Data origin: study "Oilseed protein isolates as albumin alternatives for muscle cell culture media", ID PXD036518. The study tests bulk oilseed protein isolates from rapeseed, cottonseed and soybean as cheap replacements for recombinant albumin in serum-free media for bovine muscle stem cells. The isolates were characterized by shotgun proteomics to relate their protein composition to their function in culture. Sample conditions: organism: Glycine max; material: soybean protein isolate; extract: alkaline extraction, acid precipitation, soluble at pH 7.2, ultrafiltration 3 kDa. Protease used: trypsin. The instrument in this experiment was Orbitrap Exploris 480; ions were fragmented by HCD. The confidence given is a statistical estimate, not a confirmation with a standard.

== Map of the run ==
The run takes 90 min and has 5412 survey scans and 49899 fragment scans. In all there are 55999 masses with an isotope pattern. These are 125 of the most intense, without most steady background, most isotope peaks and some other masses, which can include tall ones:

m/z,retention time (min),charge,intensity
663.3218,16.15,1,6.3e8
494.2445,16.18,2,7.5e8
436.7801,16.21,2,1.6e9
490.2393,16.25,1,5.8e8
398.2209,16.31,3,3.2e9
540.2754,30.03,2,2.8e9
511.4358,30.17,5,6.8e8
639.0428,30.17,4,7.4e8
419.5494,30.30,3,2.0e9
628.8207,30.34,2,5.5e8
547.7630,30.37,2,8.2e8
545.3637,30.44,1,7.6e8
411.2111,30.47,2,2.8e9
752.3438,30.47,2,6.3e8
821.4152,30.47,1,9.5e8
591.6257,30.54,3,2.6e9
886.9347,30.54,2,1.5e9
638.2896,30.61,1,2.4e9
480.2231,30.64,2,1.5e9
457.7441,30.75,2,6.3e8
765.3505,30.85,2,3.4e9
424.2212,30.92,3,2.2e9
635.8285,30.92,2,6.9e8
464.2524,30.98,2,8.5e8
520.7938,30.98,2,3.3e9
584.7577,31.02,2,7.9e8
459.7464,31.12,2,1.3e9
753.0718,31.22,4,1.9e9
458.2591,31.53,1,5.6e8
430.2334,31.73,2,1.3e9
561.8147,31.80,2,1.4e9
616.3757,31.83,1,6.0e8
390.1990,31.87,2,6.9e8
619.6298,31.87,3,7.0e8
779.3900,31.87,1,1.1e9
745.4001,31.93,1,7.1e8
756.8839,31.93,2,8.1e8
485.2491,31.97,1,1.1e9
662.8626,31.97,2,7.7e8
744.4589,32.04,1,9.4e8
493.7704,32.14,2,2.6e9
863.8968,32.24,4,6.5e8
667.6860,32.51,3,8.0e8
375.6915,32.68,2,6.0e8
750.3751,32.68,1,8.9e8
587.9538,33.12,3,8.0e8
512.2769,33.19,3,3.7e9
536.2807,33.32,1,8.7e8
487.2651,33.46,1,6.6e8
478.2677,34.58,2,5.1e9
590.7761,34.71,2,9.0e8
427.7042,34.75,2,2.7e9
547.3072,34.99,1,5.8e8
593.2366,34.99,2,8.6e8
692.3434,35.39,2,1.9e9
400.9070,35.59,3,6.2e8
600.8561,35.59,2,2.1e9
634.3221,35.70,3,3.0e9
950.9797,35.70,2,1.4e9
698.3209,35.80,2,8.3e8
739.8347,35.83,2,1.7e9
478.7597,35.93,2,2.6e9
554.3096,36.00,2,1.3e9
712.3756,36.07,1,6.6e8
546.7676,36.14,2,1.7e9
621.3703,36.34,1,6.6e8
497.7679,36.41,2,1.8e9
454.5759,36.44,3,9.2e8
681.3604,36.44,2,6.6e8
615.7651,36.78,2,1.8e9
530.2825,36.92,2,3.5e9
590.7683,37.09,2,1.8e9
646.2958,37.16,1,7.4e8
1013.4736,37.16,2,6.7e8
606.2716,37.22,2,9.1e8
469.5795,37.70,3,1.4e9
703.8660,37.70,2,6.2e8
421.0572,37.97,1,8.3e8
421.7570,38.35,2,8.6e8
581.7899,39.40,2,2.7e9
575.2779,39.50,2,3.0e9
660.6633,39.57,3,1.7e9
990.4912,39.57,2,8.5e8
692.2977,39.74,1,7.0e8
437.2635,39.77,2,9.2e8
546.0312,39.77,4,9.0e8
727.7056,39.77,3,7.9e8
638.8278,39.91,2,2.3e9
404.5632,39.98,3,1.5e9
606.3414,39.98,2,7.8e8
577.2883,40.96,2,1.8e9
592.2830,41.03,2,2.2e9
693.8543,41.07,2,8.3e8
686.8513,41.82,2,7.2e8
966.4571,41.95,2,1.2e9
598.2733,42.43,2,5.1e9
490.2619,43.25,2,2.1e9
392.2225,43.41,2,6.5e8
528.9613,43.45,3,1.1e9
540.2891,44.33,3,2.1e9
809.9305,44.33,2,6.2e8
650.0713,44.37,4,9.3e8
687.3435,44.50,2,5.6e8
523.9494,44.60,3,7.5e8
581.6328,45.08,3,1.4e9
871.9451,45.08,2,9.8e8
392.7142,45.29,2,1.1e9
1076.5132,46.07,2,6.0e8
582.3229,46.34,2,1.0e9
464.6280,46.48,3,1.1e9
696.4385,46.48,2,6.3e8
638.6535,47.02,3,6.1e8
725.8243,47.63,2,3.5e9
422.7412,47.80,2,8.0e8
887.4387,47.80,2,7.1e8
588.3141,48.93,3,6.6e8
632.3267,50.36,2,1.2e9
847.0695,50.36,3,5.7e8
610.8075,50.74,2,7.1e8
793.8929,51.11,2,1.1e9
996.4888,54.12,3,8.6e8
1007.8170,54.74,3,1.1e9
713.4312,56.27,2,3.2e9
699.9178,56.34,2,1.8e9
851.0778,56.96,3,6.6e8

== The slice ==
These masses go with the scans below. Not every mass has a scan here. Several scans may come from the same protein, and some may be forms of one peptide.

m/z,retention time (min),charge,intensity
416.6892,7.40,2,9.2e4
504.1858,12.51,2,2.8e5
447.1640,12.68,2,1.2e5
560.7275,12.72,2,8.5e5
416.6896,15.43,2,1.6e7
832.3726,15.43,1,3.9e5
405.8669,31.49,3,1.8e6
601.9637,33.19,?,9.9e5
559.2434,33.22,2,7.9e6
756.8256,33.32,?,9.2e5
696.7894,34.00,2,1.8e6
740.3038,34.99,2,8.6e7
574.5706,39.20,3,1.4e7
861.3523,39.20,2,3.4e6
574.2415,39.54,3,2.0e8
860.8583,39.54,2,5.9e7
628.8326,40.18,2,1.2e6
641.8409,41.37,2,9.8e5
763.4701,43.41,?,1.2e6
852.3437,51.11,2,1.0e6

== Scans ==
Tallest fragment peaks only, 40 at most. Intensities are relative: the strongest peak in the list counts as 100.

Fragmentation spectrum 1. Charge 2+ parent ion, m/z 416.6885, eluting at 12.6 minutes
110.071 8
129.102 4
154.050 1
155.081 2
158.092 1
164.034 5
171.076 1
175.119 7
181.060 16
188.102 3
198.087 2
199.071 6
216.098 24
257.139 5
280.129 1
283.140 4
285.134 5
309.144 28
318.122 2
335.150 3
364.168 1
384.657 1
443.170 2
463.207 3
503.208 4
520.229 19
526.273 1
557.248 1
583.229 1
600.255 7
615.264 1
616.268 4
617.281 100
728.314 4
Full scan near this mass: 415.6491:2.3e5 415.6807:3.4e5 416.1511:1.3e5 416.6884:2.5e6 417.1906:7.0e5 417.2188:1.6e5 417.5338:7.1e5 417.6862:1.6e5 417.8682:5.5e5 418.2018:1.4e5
Peak annotations: 175.119 is y1 +R; 335.150 is y2 +C[+57.0215]; 463.207 is y3 +Q; 520.229 is y4 +G; 617.281 is y5 +P; 309.144 is y5(2+); 216.098 is b2 +SQ; 158.092 is y1-NH3; 318.122 is y2-NH3; 503.208 is y4-NH3; 600.255 is y5-NH3; 728.314 is y6-NH3; 198.087 is b2-H2O; 199.071 is b2-NH3; 188.102 is a2; 155.081 is int. PG; 283.140 is int. QPG; 443.170 is int. PGQC[+57.0215]
Suggested sequence: SQPGQC[+57.0215]R
Conf.: almost certain, 99%
From: Bowman-Birk type proteinase inhibitor D-II (P01064)

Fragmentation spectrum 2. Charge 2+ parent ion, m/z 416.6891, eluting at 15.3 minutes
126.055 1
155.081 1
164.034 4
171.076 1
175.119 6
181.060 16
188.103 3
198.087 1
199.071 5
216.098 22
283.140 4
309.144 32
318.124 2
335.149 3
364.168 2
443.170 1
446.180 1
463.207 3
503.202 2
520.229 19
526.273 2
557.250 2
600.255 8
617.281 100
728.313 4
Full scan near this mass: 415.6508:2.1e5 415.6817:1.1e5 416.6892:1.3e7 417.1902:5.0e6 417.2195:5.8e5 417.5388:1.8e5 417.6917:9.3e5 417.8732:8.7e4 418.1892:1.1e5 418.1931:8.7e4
Same precursor as scan 1, but 3 min later. The peaks in common include that scan's b2, y1, y2, y3, y4, y5 and y5(2+).
Peak annotations: 175.119 is y1 +R; 335.149 is y2 +C[+57.0215]; 463.207 is y3 +Q; 520.229 is y4 +G; 617.281 is y5 +P; 309.144 is y5(2+); 216.098 is b2 +SQ; 318.124 is y2-NH3; 446.180 is y3-NH3; 503.202 is y4-NH3; 600.255 is y5-NH3; 728.313 is y6-NH3; 198.087 is b2-H2O; 199.071 is b2-NH3; 188.103 is a2; 155.081 is int. PG; 283.140 is int. QPG; 443.170 is int. PGQC[+57.0215]
Suggested sequence: SQPGQC[+57.0215]R
Conf.: highly likely, 95%
From: Bowman-Birk type proteinase inhibitor D-II (P01064)

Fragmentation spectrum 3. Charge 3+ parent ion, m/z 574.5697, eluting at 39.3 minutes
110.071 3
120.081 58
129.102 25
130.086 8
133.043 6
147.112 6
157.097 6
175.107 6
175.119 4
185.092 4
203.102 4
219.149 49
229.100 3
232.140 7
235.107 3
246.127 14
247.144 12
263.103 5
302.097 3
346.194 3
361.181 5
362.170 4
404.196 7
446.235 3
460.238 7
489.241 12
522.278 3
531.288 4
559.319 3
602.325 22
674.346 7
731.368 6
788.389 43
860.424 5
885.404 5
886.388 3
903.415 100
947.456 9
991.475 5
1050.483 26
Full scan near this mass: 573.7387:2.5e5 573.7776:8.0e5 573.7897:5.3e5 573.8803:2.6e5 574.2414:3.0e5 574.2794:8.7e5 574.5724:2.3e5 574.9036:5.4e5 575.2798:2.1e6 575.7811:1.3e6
Peak annotations: no ion series assigned
Suggested sequence: unassigned

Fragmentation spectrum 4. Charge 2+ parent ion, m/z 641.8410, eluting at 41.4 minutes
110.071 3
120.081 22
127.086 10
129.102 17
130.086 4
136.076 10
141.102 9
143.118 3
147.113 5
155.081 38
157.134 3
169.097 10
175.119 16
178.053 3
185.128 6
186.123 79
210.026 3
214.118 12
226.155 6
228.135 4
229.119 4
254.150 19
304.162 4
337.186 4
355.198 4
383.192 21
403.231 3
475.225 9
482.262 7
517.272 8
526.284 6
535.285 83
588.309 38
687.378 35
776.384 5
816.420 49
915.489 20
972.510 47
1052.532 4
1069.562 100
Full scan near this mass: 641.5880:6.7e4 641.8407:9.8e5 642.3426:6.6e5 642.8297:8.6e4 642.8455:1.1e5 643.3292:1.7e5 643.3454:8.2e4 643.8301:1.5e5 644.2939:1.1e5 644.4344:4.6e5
Peak annotations: 175.119 is y1 +R; 304.162 is y2 +E; 403.231 is y3 +V; 517.272 is y4 +N; 588.309 is y5 +A; 687.378 is y6 +V; 816.420 is y7 +E; 915.489 is y8 +V; 972.510 is y9 +G; 1069.562 is y10 +P; 535.285 is y10(2+); 214.118 is b2 +NV; 1052.532 is y10-NH3; 526.284 is y10-H2O(2+); 186.123 is a2; 127.086 is int. PG-CO; 155.081 is int. PG; 229.119 is int. VE; 254.150 is int. VPG; 383.192 is int. PGVE; 482.262 is int. PGVEV
Suggested sequence: NVPGVEVANVER
Conf.: almost certain, 99%
From: Large ribosomal subunit protein uL4 C-terminal domain-containing protein (LOC100779764, I1LZ03)

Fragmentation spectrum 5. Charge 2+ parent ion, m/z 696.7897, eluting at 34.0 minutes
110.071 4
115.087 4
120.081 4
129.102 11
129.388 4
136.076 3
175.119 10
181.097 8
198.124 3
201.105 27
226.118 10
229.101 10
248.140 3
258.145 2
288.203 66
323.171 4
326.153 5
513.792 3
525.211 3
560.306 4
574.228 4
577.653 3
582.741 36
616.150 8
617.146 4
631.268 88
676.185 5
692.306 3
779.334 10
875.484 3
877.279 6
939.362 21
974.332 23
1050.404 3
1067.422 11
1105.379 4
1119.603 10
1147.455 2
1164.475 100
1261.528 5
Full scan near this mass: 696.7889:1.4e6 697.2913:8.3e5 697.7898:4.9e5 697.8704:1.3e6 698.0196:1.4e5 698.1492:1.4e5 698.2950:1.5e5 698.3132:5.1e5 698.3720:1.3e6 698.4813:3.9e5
Peak annotations: 175.119 is y1 +R; 288.203 is y2 +I; 692.306 is y5 +C[+57.0215]ED; 779.334 is y6 +S; 939.362 is y7 +C[+57.0215]; 1067.422 is y8 +Q; 1164.475 is y9 +P; 582.741 is y9(2+); 1261.528 is y10 +P; 631.268 is y10(2+); 229.101 is b2 +MP; 326.153 is b3 +P; 1105.379 is b9; 1050.404 is y8-NH3; 525.211 is y8-H2O(2+); 1147.455 is y9-NH3; 574.228 is y9-NH3(2+); 201.105 is a2; 198.124 is int. PQ-CO; 226.118 is int. PQ; 323.171 is int. PPQ
Suggested sequence: MPPQC[+57.0215]SC[+57.0215]EDIR
Conf.: almost certain, 99%
From: Bowman-Birk type proteinase inhibitor D-II (P01064)

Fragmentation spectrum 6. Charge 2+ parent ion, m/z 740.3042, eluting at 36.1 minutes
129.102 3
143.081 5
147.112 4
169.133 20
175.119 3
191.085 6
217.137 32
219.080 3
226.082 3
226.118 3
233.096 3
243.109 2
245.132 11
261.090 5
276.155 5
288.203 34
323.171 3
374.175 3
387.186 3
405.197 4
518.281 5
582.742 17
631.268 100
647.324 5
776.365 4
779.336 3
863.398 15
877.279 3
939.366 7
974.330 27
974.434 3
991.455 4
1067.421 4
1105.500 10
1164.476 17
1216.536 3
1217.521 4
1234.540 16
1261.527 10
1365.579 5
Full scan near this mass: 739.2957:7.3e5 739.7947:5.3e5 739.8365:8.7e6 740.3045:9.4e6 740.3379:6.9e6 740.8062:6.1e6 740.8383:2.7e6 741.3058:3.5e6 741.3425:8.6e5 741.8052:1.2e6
Against scan 5, the neutral mass is about 87.03 Da heavier. The peaks in common include scan 5's y2, y6, y7, y8, y9, y9(2+), y10 and y10(2+).
Peak annotations: 175.119 is y1 +R; 288.203 is y2 +I; 779.336 is y6; 939.366 is y7 +C[+57.0215]; 1067.421 is y8 +Q; 1164.476 is y9 +P; 582.742 is y9(2+); 1261.527 is y10 +P; 631.268 is y10(2+); 219.080 is b2 +SM; 191.085 is a2; 226.118 is int. PQ; 323.171 is int. PPQ
Suggested sequence: SMPPQC[+57.0215]SC[+57.0215]EDIR
Conf.: almost certain, 99%
From: Bowman-Birk type proteinase inhibitor D-II (P01064)
Probable co-eluting peptide: IMENQSEELEEK (2+), giving 147.112 is y1; 245.132 is b2; 276.155 is y2; 374.175 is b3; 405.197 is y3; 518.281 is y4; 647.324 is y5; 776.365 is y6; 863.398 is y7; 991.455 is y8; 1105.500 is y9; 1234.540 is y10; 1365.579 is y11

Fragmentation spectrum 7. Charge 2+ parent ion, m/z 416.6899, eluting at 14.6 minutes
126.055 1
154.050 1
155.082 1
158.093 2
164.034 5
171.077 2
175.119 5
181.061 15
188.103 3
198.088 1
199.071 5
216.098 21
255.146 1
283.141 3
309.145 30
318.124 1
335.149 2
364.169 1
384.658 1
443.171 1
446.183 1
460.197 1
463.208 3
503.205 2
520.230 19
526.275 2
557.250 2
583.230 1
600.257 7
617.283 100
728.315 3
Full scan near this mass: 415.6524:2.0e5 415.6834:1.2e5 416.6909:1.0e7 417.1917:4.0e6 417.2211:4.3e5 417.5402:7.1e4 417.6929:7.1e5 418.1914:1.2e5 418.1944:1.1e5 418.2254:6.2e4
Same precursor as scan 2. Recurring here: scan 2's b2, y1, y2, y3, y4, y5 and y5(2+).
Peak annotations: 175.119 is y1 +R; 335.149 is y2 +C[+57.0215]; 463.208 is y3 +Q; 520.230 is y4 +G; 617.283 is y5 +P; 309.145 is y5(2+); 216.098 is b2 +SQ; 158.093 is y1-NH3; 318.124 is y2-NH3; 446.183 is y3-NH3; 503.205 is y4-NH3; 600.257 is y5-NH3; 728.315 is y6-NH3; 198.088 is b2-H2O; 199.071 is b2-NH3; 188.103 is a2; 155.082 is int. PG; 283.141 is int. QPG; 443.171 is int. PGQC[+57.0215]
Suggested sequence: SQPGQC[+57.0215]R
Conf.: highly likely, 95%
From: Bowman-Birk type proteinase inhibitor D-II (P01064)

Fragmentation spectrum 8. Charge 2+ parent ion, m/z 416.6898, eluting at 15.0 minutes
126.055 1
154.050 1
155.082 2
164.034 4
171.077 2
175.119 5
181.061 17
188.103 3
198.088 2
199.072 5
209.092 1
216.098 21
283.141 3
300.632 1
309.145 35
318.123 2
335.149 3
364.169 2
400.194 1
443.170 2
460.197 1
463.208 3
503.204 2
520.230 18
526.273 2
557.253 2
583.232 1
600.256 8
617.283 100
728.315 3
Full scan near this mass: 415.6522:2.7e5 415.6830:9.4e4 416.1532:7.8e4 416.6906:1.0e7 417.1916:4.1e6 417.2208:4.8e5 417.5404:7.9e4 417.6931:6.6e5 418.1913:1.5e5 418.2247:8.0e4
Same precursor as scan 7 and at about the same time. The peaks in common include that scan's b2, y1, y2, y3, y4, y5 and y5(2+).
Peak annotations: 175.119 is y1 +R; 335.149 is y2 +C[+57.0215]; 463.208 is y3 +Q; 520.230 is y4 +G; 617.283 is y5 +P; 309.145 is y5(2+); 216.098 is b2 +SQ; 318.123 is y2-NH3; 503.204 is y4-NH3; 600.256 is y5-NH3; 300.632 is y5-NH3(2+); 728.315 is y6-NH3; 198.088 is b2-H2O; 199.072 is b2-NH3; 188.103 is a2; 155.082 is int. PG; 283.141 is int. QPG; 443.170 is int. PGQC[+57.0215]
Suggested sequence: SQPGQC[+57.0215]R
Conf.: highly likely, 95%
From: Bowman-Birk type proteinase inhibitor D-II (P01064)

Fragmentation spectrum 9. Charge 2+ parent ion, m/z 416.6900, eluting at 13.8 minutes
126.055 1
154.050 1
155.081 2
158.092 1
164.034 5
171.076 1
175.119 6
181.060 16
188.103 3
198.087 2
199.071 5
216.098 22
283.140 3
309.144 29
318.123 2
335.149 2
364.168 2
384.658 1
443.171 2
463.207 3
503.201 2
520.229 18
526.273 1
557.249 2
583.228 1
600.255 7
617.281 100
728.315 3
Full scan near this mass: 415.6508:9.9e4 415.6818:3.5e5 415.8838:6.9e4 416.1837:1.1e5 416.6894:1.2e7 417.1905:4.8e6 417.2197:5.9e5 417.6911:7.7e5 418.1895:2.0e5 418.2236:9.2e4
Same precursor as scan 7. Shared peaks include that scan's b2, y1, y2, y3, y4, y5 and y5(2+).
Peak annotations: 175.119 is y1 +R; 335.149 is y2 +C[+57.0215]; 463.207 is y3 +Q; 520.229 is y4 +G; 617.281 is y5 +P; 309.144 is y5(2+); 216.098 is b2 +SQ; 158.092 is y1-NH3; 318.123 is y2-NH3; 503.201 is y4-NH3; 600.255 is y5-NH3; 728.315 is y6-NH3; 198.087 is b2-H2O; 199.071 is b2-NH3; 188.103 is a2; 155.081 is int. PG; 283.140 is int. QPG; 443.171 is int. PGQC[+57.0215]
Suggested sequence: SQPGQC[+57.0215]R
Conf.: highly likely, 95%
From: Bowman-Birk type proteinase inhibitor D-II (P01064)

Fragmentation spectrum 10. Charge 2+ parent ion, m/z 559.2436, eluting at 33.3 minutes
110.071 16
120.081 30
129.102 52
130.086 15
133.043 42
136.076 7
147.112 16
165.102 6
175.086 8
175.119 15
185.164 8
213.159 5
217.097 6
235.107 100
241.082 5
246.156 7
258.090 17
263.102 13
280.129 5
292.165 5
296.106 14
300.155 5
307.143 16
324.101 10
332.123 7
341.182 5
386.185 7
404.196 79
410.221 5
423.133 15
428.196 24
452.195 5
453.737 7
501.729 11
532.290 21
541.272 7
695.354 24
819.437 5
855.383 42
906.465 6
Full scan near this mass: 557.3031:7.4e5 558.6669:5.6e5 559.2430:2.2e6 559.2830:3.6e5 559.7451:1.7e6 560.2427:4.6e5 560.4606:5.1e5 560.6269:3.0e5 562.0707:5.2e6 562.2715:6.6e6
Peak annotations: 147.112 is y1 +K; 307.143 is y2 +C[+57.0215]; 404.196 is y3 +P; 532.290 is y4 +K; 695.354 is y5 +Y; 855.383 is y6 +C[+57.0215]; 428.196 is y6(2+); 501.729 is y7(2+) +F; 263.102 is b2 +DF; 423.133 is b3 +C[+57.0215]; 129.102 is y1-H2O; 130.086 is y1-NH3; 386.185 is y3-H2O; 235.107 is a2; 258.090 is int. PC[+57.0215]; 292.165 is int. YK; 296.106 is int. C[+57.0215]Y-CO; 324.101 is int. C[+57.0215]Y; 452.195 is int. C[+57.0215]YK; 120.081 is imm F; 133.043 is imm C(cam); 136.076 is imm Y
Suggested sequence: DFC[+57.0215]YKPC[+57.0215]K
Conf.: almost certain, 99%
From: Bowman-Birk type proteinase inhibitor D-II (P01064)

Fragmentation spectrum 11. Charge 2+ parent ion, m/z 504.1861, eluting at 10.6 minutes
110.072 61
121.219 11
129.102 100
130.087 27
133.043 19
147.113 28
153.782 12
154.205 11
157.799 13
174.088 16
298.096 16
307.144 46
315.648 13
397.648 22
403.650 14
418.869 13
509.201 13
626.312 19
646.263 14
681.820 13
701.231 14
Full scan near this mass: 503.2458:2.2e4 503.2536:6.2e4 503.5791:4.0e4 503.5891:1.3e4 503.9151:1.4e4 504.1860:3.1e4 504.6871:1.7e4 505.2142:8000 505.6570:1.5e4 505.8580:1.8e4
Peak annotations: 147.113 is y1 +K; 307.144 is y2 +C[+57.0215]; 509.201 is y4 +SD; 646.263 is y5 +H; 403.650 is y6(2+) +C[+57.0215]; 701.231 is b6; 129.102 is y1-H2O; 130.087 is y1-NH3; 174.088 is a2; 298.096 is int. C[+57.0215]H; 110.072 is imm H; 133.043 is imm C(cam)
Suggested sequence: NSC[+57.0215]HSDC[+57.0215]K
Conf.: almost certain, 99%
From: Bowman-Birk type proteinase inhibitor D-II (P01064)

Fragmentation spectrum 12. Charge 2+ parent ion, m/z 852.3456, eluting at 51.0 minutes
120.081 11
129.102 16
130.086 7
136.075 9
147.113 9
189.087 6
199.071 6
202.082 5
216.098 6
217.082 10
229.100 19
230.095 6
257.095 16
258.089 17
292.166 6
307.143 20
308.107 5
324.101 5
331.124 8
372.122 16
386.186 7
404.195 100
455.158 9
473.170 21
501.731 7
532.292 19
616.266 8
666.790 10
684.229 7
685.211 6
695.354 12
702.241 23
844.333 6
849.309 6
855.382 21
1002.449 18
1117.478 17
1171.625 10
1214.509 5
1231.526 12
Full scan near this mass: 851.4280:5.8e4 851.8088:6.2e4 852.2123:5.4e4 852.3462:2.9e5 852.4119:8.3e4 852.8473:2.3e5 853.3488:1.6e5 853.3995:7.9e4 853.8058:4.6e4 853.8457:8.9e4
Against scan 10, this peptide measures about 586.20 Da heavier. Shared peaks include scan 10's y1, y2, y3, y4, y5, y6 and y7(2+). Shifted by that mass: that scan's b2 to 849.309 (b7 here).
Peak annotations: 147.113 is y1 +K; 307.143 is y2 +C[+57.0215]; 404.195 is y3 +P; 532.292 is y4 +K; 695.354 is y5 +Y; 855.382 is y6 +C[+57.0215]; 1002.449 is y7 +F; 501.731 is y7(2+); 1117.478 is y8 +D; 1231.526 is y9 +N; 616.266 is y9(2+); 666.790 is y10(2+) +T; 257.095 is b2 +C[+39.9949]L; 372.122 is b3 +D; 473.170 is b4 +T; 702.241 is b6 +ND; 849.309 is b7 +F; 129.102 is y1-H2O; 130.086 is y1-NH3; 386.186 is y3-H2O; 1214.509 is y9-NH3; 455.158 is b4-H2O; 684.229 is b6-H2O; 685.211 is b6-NH3; 229.100 is a2; 189.087 is int. DT-CO; 199.071 is int. DT-H2O; 216.098 is int. TN; 217.082 is int. DT; 230.095 is int. PC[+57.0215]-CO; 258.089 is int. PC[+57.0215]; 292.166 is int. YK; 308.107 is int. FC[+57.0215]; 324.101 is int. C[+57.0215]Y; 331.124 is int. DTN; 120.081 is imm F; 136.075 is imm Y
Suggested sequence: C[+39.9949]LDTNDFC[+57.0215]YKPC[+57.0215]K
Conf.: more likely than not, 75%
From: Bowman-Birk type proteinase inhibitor D-II (P01064), if the peptide is right

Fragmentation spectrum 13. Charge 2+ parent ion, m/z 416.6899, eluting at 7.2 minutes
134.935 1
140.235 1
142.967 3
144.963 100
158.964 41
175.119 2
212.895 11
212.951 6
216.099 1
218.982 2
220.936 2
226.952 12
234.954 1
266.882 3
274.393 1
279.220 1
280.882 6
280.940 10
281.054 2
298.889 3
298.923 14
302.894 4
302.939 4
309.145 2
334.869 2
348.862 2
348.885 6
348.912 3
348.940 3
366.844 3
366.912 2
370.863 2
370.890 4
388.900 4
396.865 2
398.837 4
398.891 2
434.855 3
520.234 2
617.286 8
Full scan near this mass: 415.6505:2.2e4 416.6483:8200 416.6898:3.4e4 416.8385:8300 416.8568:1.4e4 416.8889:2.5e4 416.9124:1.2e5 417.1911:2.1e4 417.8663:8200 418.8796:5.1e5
Peak annotations: no ion series assigned
Suggested sequence: unassigned

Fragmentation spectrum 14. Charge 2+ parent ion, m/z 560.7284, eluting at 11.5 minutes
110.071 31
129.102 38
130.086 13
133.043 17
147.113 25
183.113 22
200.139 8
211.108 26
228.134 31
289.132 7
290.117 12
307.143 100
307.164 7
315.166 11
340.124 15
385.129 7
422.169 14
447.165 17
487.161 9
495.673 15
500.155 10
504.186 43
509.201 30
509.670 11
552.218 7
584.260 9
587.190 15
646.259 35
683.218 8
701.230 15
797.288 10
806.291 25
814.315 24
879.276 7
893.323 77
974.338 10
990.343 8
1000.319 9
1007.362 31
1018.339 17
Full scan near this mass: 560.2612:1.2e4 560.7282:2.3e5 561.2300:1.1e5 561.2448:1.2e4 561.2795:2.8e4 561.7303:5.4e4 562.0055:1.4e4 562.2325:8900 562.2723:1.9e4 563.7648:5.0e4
Compared with scan 11, the neutral mass is about 113.08 Da heavier. The peaks in common include that scan's y1, y2, y4 and y5. Shifted by that mass: scan 11's b6 to 814.315 (b7 here).
Peak annotations: 147.113 is y1 +K; 307.143 is y2 +C[+57.0215]; 422.169 is y3 +D; 509.201 is y4 +S; 646.259 is y5 +H; 806.291 is y6 +C[+57.0215]; 893.323 is y7 +S; 447.165 is y7(2+); 1007.362 is y8 +N; 504.186 is y8(2+); 228.134 is b2 +LN; 315.166 is b3 +S; 814.315 is b7; 974.338 is b8 +C[+57.0215]; 129.102 is y1-H2O; 130.086 is y1-NH3; 289.132 is y2-H2O; 290.117 is y2-NH3; 990.343 is y8-NH3; 495.673 is y8-NH3(2+); 211.108 is b2-NH3; 797.288 is b7-NH3; 200.139 is a2; 552.218 is p-NH3(2+); 340.124 is int. HSD; 385.129 is int. SC[+57.0215]H; 500.155 is int. C[+57.0215]HSD; 110.071 is imm H; 133.043 is imm C(cam)
Suggested sequence: LNSC[+57.0215]HSDC[+57.0215]K
Conf.: almost certain, 99%
From: Bowman-Birk type proteinase inhibitor D-II (P01064)

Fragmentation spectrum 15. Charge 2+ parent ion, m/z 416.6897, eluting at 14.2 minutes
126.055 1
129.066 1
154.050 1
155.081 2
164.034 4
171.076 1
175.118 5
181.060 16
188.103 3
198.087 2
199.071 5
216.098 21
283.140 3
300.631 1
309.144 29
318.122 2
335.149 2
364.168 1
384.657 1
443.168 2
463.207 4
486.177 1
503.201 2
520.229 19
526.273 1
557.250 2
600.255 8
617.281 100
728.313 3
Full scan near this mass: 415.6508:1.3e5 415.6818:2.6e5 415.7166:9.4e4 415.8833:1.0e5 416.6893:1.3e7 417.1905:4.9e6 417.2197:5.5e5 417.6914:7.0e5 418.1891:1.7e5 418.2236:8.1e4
Same precursor as scan 8. Recurring here: scan 8's b2, y1, y2, y3, y4, y5 and y5(2+).
Peak annotations: 175.118 is y1 +R; 335.149 is y2 +C[+57.0215]; 463.207 is y3 +Q; 520.229 is y4 +G; 617.281 is y5 +P; 309.144 is y5(2+); 216.098 is b2 +SQ; 318.122 is y2-NH3; 503.201 is y4-NH3; 600.255 is y5-NH3; 300.631 is y5-NH3(2+); 728.313 is y6-NH3; 198.087 is b2-H2O; 199.071 is b2-NH3; 188.103 is a2; 155.081 is int. PG; 283.140 is int. QPG; 443.168 is int. PGQC[+57.0215]
Suggested sequence: SQPGQC[+57.0215]R
Conf.: highly likely, 95%
From: Bowman-Birk type proteinase inhibitor D-II (P01064)

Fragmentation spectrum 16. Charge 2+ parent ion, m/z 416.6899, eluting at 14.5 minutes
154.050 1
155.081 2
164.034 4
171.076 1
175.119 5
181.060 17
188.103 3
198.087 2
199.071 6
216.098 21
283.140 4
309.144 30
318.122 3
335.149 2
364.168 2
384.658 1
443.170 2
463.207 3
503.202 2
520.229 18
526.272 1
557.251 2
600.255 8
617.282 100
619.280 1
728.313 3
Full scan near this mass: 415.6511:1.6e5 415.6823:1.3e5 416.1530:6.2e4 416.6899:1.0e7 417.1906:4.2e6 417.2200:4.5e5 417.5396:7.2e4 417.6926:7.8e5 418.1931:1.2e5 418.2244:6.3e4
The same precursor as scan 7 and at about the same time. Shared peaks include scan 7's b2, y1, y2, y3, y4, y5 and y5(2+).
Peak annotations: 175.119 is y1 +R; 335.149 is y2 +C[+57.0215]; 463.207 is y3 +Q; 520.229 is y4 +G; 617.282 is y5 +P; 309.144 is y5(2+); 216.098 is b2 +SQ; 318.122 is y2-NH3; 503.202 is y4-NH3; 600.255 is y5-NH3; 728.313 is y6-NH3; 198.087 is b2-H2O; 199.071 is b2-NH3; 188.103 is a2; 155.081 is int. PG; 283.140 is int. QPG; 443.170 is int. PGQC[+57.0215]
Suggested sequence: SQPGQC[+57.0215]R
Conf.: highly likely, 90%
From: Bowman-Birk type proteinase inhibitor D-II (P01064)

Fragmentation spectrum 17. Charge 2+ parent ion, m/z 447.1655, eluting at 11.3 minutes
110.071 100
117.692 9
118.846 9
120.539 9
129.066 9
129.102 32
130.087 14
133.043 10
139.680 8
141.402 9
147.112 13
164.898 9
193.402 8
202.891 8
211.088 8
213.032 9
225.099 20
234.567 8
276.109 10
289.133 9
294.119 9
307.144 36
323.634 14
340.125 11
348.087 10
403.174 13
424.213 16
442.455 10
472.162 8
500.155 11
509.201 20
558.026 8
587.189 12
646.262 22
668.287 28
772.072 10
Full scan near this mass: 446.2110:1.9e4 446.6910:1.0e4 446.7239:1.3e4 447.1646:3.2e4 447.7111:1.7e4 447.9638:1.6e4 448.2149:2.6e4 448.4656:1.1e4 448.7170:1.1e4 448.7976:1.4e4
Relative to scan 11, the neutral mass is about 114.04 Da lighter. The peaks in common include scan 11's y1, y2, y4 and y5. Shifted by that mass: that scan's b6 to 587.189 (b5 here).
Peak annotations: 147.112 is y1 +K; 307.144 is y2 +C[+57.0215]; 509.201 is y4 +SD; 646.262 is y5 +H; 323.634 is y5(2+); 472.162 is b4; 587.189 is b5 +D; 129.102 is y1-H2O; 130.087 is y1-NH3; 289.133 is y2-H2O; 225.099 is int. HS; 340.125 is int. HSD; 500.155 is int. C[+57.0215]HSD; 110.071 is imm H; 133.043 is imm C(cam)
Suggested sequence: SC[+57.0215]HSDC[+57.0215]K
Conf.: almost certain, 99%
From: Bowman-Birk type proteinase inhibitor D-II (P01064)

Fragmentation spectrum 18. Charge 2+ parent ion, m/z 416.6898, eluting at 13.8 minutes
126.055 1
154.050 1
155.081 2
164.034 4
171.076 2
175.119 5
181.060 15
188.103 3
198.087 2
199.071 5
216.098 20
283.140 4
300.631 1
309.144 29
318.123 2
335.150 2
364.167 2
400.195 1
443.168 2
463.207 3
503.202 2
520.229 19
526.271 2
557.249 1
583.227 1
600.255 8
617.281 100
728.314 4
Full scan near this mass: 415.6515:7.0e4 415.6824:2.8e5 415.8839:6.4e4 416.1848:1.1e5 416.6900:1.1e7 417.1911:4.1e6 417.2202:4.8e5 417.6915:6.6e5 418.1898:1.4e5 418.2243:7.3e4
Same precursor as scan 8. The peaks in common include that scan's b2, y1, y2, y3, y4, y5 and y5(2+).
Peak annotations: 175.119 is y1 +R; 335.150 is y2 +C[+57.0215]; 463.207 is y3 +Q; 520.229 is y4 +G; 617.281 is y5 +P; 309.144 is y5(2+); 216.098 is b2 +SQ; 318.123 is y2-NH3; 503.202 is y4-NH3; 600.255 is y5-NH3; 300.631 is y5-NH3(2+); 728.314 is y6-NH3; 198.087 is b2-H2O; 199.071 is b2-NH3; 188.103 is a2; 155.081 is int. PG; 283.140 is int. QPG; 443.168 is int. PGQC[+57.0215]
Suggested sequence: SQPGQC[+57.0215]R
Conf.: highly likely, 90%
From: Bowman-Birk type proteinase inhibitor D-II (P01064)

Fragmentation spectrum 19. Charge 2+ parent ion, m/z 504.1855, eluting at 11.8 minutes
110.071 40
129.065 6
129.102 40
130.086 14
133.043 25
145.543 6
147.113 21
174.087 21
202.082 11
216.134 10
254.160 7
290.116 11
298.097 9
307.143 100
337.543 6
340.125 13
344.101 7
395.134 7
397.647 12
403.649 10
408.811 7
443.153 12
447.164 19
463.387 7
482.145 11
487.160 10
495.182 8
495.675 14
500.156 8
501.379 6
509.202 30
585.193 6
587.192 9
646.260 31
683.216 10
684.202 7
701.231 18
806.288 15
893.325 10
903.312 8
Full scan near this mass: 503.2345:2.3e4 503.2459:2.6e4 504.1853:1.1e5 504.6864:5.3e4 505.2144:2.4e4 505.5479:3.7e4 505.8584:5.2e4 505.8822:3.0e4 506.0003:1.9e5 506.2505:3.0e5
The same precursor as scan 11. Shared peaks include that scan's b6, y1, y2, y4, y5 and y6(2+).
Peak annotations: 147.113 is y1 +K; 307.143 is y2 +C[+57.0215]; 509.202 is y4 +SD; 646.260 is y5 +H; 806.288 is y6 +C[+57.0215]; 403.649 is y6(2+); 893.325 is y7 +S; 447.164 is y7(2+); 202.082 is b2 +NS; 701.231 is b6; 129.102 is y1-H2O; 130.086 is y1-NH3; 290.116 is y2-NH3; 395.134 is y6-NH3(2+); 344.101 is b3-H2O; 482.145 is b4-NH3; 683.216 is b6-H2O; 684.202 is b6-NH3; 174.087 is a2; 495.182 is p-H2O(2+); 495.675 is p-NH3(2+); 298.097 is int. C[+57.0215]H; 340.125 is int. HSD; 500.156 is int. C[+57.0215]HSD; 110.071 is imm H; 133.043 is imm C(cam)
Suggested sequence: NSC[+57.0215]HSDC[+57.0215]K
Conf.: almost certain, 99%
From: Bowman-Birk type proteinase inhibitor D-II (P01064)

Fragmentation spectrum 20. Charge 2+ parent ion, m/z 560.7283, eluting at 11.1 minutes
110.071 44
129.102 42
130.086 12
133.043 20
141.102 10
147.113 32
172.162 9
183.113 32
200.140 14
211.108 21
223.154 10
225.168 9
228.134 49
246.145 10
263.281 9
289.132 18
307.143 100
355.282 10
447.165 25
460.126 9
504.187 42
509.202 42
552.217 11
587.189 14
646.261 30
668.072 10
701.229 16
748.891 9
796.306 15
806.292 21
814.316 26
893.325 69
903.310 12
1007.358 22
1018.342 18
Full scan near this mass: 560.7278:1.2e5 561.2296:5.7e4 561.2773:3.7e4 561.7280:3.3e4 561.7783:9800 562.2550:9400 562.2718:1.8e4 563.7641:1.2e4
The same precursor as scan 14 and at about the same time. Shared peaks include scan 14's y2, y4, y5, y6, y7, y7(2+), y8 and y8(2+).
Peak annotations: 147.113 is y1 +K; 307.143 is y2 +C[+57.0215]; 509.202 is y4 +SD; 646.261 is y5 +H; 806.292 is y6 +C[+57.0215]; 893.325 is y7 +S; 447.165 is y7(2+); 1007.358 is y8 +N; 504.187 is y8(2+); 228.134 is b2 +LN; 814.316 is b7; 129.102 is y1-H2O; 130.086 is y1-NH3; 289.132 is y2-H2O; 211.108 is b2-NH3; 796.306 is b7-H2O; 200.140 is a2; 552.217 is p-NH3(2+); 110.071 is imm H; 133.043 is imm C(cam)
Suggested sequence: LNSC[+57.0215]HSDC[+57.0215]K
Conf.: almost certain, 99%
From: Bowman-Birk type proteinase inhibitor D-II (P01064)

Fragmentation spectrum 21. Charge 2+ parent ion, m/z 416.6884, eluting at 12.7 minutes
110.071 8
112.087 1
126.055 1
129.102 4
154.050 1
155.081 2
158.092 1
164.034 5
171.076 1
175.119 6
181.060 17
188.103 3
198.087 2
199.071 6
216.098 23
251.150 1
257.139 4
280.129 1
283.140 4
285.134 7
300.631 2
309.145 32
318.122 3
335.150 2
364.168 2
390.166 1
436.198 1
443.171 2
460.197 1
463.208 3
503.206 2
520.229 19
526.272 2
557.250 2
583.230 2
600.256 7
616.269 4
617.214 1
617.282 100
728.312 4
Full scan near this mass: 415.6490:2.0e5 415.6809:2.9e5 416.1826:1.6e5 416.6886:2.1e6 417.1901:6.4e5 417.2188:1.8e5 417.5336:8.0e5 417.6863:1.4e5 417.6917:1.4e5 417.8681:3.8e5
The same precursor as scan 1 and at about the same time. Recurring here: that scan's b2, y1, y2, y3, y4, y5 and y5(2+).
Peak annotations: 175.119 is y1 +R; 335.150 is y2 +C[+57.0215]; 463.208 is y3 +Q; 520.229 is y4 +G; 617.282 is y5 +P; 309.145 is y5(2+); 216.098 is b2 +SQ; 158.092 is y1-NH3; 318.122 is y2-NH3; 503.206 is y4-NH3; 600.256 is y5-NH3; 300.631 is y5-NH3(2+); 728.312 is y6-NH3; 198.087 is b2-H2O; 199.071 is b2-NH3; 188.103 is a2; 155.081 is int. PG; 283.140 is int. QPG; 443.171 is int. PGQC[+57.0215]; 112.087 is imm R-NH3
Suggested sequence: SQPGQC[+57.0215]R
Conf.: highly likely, 95%
From: Bowman-Birk type proteinase inhibitor D-II (P01064)

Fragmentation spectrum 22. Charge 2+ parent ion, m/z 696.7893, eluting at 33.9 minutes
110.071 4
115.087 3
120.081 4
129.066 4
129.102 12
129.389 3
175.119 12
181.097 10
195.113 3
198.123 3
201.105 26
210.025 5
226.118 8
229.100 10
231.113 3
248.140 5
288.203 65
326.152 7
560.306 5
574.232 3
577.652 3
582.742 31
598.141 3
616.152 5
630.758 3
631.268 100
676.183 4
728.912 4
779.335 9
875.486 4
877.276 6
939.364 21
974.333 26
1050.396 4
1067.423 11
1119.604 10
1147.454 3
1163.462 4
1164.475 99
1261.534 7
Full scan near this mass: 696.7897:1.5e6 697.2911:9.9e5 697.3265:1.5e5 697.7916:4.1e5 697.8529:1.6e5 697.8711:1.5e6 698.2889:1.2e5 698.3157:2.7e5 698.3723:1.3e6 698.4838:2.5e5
The same precursor as scan 5 and at about the same time. The peaks in common include that scan's y2, y6, y7, y8, y9, y9(2+), y10 and y10(2+).
Peak annotations: 175.119 is y1 +R; 288.203 is y2 +I; 779.335 is y6; 939.364 is y7 +C[+57.0215]; 1067.423 is y8 +Q; 1164.475 is y9 +P; 582.742 is y9(2+); 1261.534 is y10 +P; 631.268 is y10(2+); 229.100 is b2 +MP; 326.152 is b3 +P; 1050.396 is y8-NH3; 1147.454 is y9-NH3; 574.232 is y9-NH3(2+); 201.105 is a2; 195.113 is int. PP; 198.123 is int. PQ-CO; 226.118 is int. PQ
Suggested sequence: MPPQC[+57.0215]SC[+57.0215]EDIR
Conf.: almost certain, 99%
From: Bowman-Birk type proteinase inhibitor D-II (P01064)

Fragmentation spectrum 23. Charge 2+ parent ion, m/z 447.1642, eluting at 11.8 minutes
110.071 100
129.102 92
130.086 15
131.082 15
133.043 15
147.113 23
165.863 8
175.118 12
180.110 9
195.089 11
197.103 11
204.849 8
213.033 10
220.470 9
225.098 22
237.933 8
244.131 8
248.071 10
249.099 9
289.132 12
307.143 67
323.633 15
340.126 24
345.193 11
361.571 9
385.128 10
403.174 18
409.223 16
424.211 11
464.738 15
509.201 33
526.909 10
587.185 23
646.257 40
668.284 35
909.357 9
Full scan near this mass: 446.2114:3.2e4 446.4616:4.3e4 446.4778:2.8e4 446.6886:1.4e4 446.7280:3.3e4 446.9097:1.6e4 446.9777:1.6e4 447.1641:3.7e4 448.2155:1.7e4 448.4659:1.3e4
The same precursor as scan 17 and at about the same time. Recurring here: that scan's b5, y1, y2, y4, y5 and y5(2+).
Peak annotations: 147.113 is y1 +K; 307.143 is y2 +C[+57.0215]; 509.201 is y4 +SD; 646.257 is y5 +H; 323.633 is y5(2+); 248.071 is b2 +SC[+57.0215]; 385.128 is b3 +H; 587.185 is b5 +SD; 129.102 is y1-H2O; 130.086 is y1-NH3; 289.132 is y2-H2O; 197.103 is int. HS-CO; 225.098 is int. HS; 340.126 is int. HSD; 110.071 is imm H; 133.043 is imm C(cam)
Suggested sequence: SC[+57.0215]HSDC[+57.0215]K
Conf.: highly likely, 95%
From: Bowman-Birk type proteinase inhibitor D-II (P01064)

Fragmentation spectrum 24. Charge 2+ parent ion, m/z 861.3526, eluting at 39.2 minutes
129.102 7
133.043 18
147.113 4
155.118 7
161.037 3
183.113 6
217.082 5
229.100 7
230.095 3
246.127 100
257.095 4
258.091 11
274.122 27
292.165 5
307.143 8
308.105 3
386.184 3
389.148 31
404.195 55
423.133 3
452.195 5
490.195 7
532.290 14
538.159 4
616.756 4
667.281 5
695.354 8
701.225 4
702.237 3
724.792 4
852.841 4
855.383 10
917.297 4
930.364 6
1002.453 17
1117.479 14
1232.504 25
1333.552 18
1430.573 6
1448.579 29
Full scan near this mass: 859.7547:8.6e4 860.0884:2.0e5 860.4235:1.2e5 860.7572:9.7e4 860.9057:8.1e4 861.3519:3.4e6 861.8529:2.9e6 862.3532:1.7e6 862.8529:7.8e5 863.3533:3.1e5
Against scan 10, the neutral mass is about 604.22 Da heavier. Recurring here: that scan's y1, y2, y3, y4, y5 and y6.
Peak annotations: 147.113 is y1 +K; 307.143 is y2 +C[+57.0215]; 404.195 is y3 +P; 532.290 is y4 +K; 695.354 is y5 +Y; 855.383 is y6 +C[+57.0215]; 1002.453 is y7 +F; 1117.479 is y8 +D; 1232.504 is y9 +N[+0.9840]; 616.756 is y9(2+); 1333.552 is y10 +T; 667.281 is y10(2+); 1448.579 is y11 +D; 724.792 is y11(2+); 274.122 is b2 +C[+57.0215]L; 389.148 is b3 +D; 490.195 is b4 +T; 129.102 is y1-H2O; 386.184 is y3-H2O; 1430.573 is y11-H2O; 702.237 is b6-H2O; 133.043 is a1; 246.127 is a2; 852.841 is p-NH3(2+); 217.082 is int. DT; 230.095 is int. PC[+57.0215]-CO; 258.091 is int. PC[+57.0215]; 292.165 is int. YK; 308.105 is int. FC[+57.0215]; 423.133 is int. DFC[+57.0215]; 452.195 is int. C[+57.0215]YK; 538.159 is int. N[+0.9840]DFC[+57.0215]
Suggested sequence: C[+57.0215]LDTN[+0.9840]DFC[+57.0215]YKPC[+57.0215]K
Conf.: almost certain, 99%
From: Bowman-Birk type proteinase inhibitor D-II (P01064)

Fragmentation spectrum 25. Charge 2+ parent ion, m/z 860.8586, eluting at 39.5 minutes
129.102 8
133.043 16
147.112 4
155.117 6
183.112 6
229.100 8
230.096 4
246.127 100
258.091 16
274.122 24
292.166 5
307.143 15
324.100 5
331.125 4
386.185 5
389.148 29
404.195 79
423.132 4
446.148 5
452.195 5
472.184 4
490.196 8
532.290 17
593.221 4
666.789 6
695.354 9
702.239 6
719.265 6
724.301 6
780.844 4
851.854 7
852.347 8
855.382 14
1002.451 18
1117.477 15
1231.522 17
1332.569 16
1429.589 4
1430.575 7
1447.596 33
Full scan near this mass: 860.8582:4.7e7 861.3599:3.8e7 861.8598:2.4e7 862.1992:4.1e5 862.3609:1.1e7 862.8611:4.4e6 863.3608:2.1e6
Against scan 24, this peptide measures about 0.99 Da lighter. Recurring here: scan 24's y1, y2, y3, y4, y5, y6, y7 and y8. Moved by the same mass, divided by the ion's charge: scan 24's y9 to 1231.522, y10 to 1332.569, y10(2+) to 666.789, y11 to 1447.596, y11(2+) to 724.301.
Peak annotations: 147.112 is y1 +K; 307.143 is y2 +C[+57.0215]; 404.195 is y3 +P; 532.290 is y4 +K; 695.354 is y5 +Y; 855.382 is y6 +C[+57.0215]; 1002.451 is y7 +F; 1117.477 is y8 +D; 1231.522 is y9 +N; 1332.569 is y10 +T; 666.789 is y10(2+); 1447.596 is y11 +D; 724.301 is y11(2+); 780.844 is y12(2+) +L; 274.122 is b2 +C[+57.0215]L; 389.148 is b3 +D; 490.196 is b4 +T; 719.265 is b6 +ND; 129.102 is y1-H2O; 386.185 is y3-H2O; 1429.589 is y11-H2O; 1430.575 is y11-NH3; 472.184 is b4-H2O; 702.239 is b6-NH3; 133.043 is a1; 246.127 is a2; 851.854 is p-H2O(2+); 852.347 is p-NH3(2+); 230.096 is int. PC[+57.0215]-CO; 258.091 is int. PC[+57.0215]; 292.166 is int. YK; 324.100 is int. C[+57.0215]Y; 331.125 is int. DTN; 423.132 is int. DFC[+57.0215]; 446.148 is int. DTND; 452.195 is int. C[+57.0215]YK
Suggested sequence: C[+57.0215]LDTNDFC[+57.0215]YKPC[+57.0215]K
Conf.: almost certain, 99%
From: Bowman-Birk type proteinase inhibitor D-II (P01064)

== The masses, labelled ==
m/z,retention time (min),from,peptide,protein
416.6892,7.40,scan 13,unknown,-
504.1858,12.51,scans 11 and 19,NSC[+57.0215]HSDC[+57.0215]K,Bowman-Birk type proteinase inhibitor D-II (P01064)
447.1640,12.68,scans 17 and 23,SC[+57.0215]HSDC[+57.0215]K,Bowman-Birk type proteinase inhibitor D-II (P01064)
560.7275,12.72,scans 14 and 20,LNSC[+57.0215]HSDC[+57.0215]K,Bowman-Birk type proteinase inhibitor D-II (P01064)
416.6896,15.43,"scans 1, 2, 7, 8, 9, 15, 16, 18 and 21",SQPGQC[+57.0215]R,Bowman-Birk type proteinase inhibitor D-II (P01064)
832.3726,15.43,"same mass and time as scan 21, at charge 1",SQPGQC[+57.0215]R,Bowman-Birk type proteinase inhibitor D-II (P01064)
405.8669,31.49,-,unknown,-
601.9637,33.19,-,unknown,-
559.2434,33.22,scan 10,DFC[+57.0215]YKPC[+57.0215]K,Bowman-Birk type proteinase inhibitor D-II (P01064)
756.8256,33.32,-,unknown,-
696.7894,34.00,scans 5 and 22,MPPQC[+57.0215]SC[+57.0215]EDIR,Bowman-Birk type proteinase inhibitor D-II (P01064)
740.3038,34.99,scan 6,SMPPQC[+57.0215]SC[+57.0215]EDIR,Bowman-Birk type proteinase inhibitor D-II (P01064)
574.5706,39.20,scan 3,unknown,-
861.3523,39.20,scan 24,C[+57.0215]LDTN[+0.9840]DFC[+57.0215]YKPC[+57.0215]K,Bowman-Birk type proteinase inhibitor D-II (P01064)
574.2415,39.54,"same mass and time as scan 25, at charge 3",C[+57.0215]LDTNDFC[+57.0215]YKPC[+57.0215]K,Bowman-Birk type proteinase inhibitor D-II (P01064)
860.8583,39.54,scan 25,C[+57.0215]LDTNDFC[+57.0215]YKPC[+57.0215]K,Bowman-Birk type proteinase inhibitor D-II (P01064)
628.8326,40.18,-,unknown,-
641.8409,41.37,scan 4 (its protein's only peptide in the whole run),NVPGVEVANVER,Large ribosomal subunit protein uL4 C-terminal domain-containing protein (I1LZ03) (rests on one peptide)
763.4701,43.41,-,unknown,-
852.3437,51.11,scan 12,C[+39.9949]LDTNDFC[+57.0215]YKPC[+57.0215]K (uncertain),"Bowman-Birk type proteinase inhibitor D-II (P01064), if the peptide is right"

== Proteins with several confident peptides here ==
- Scans 1, 2, 5, 6, 7, 8, 9, 10, 11, 14, 15, 16, 17, 18, 19, 20, 21, 22, 23, 24 and 25: 8 peptides of Bowman-Birk type proteinase inhibitor D-II (P01064). These scans cover residues 33-53 and 60-79 of its 83 residues. Scan 12 may belong here too.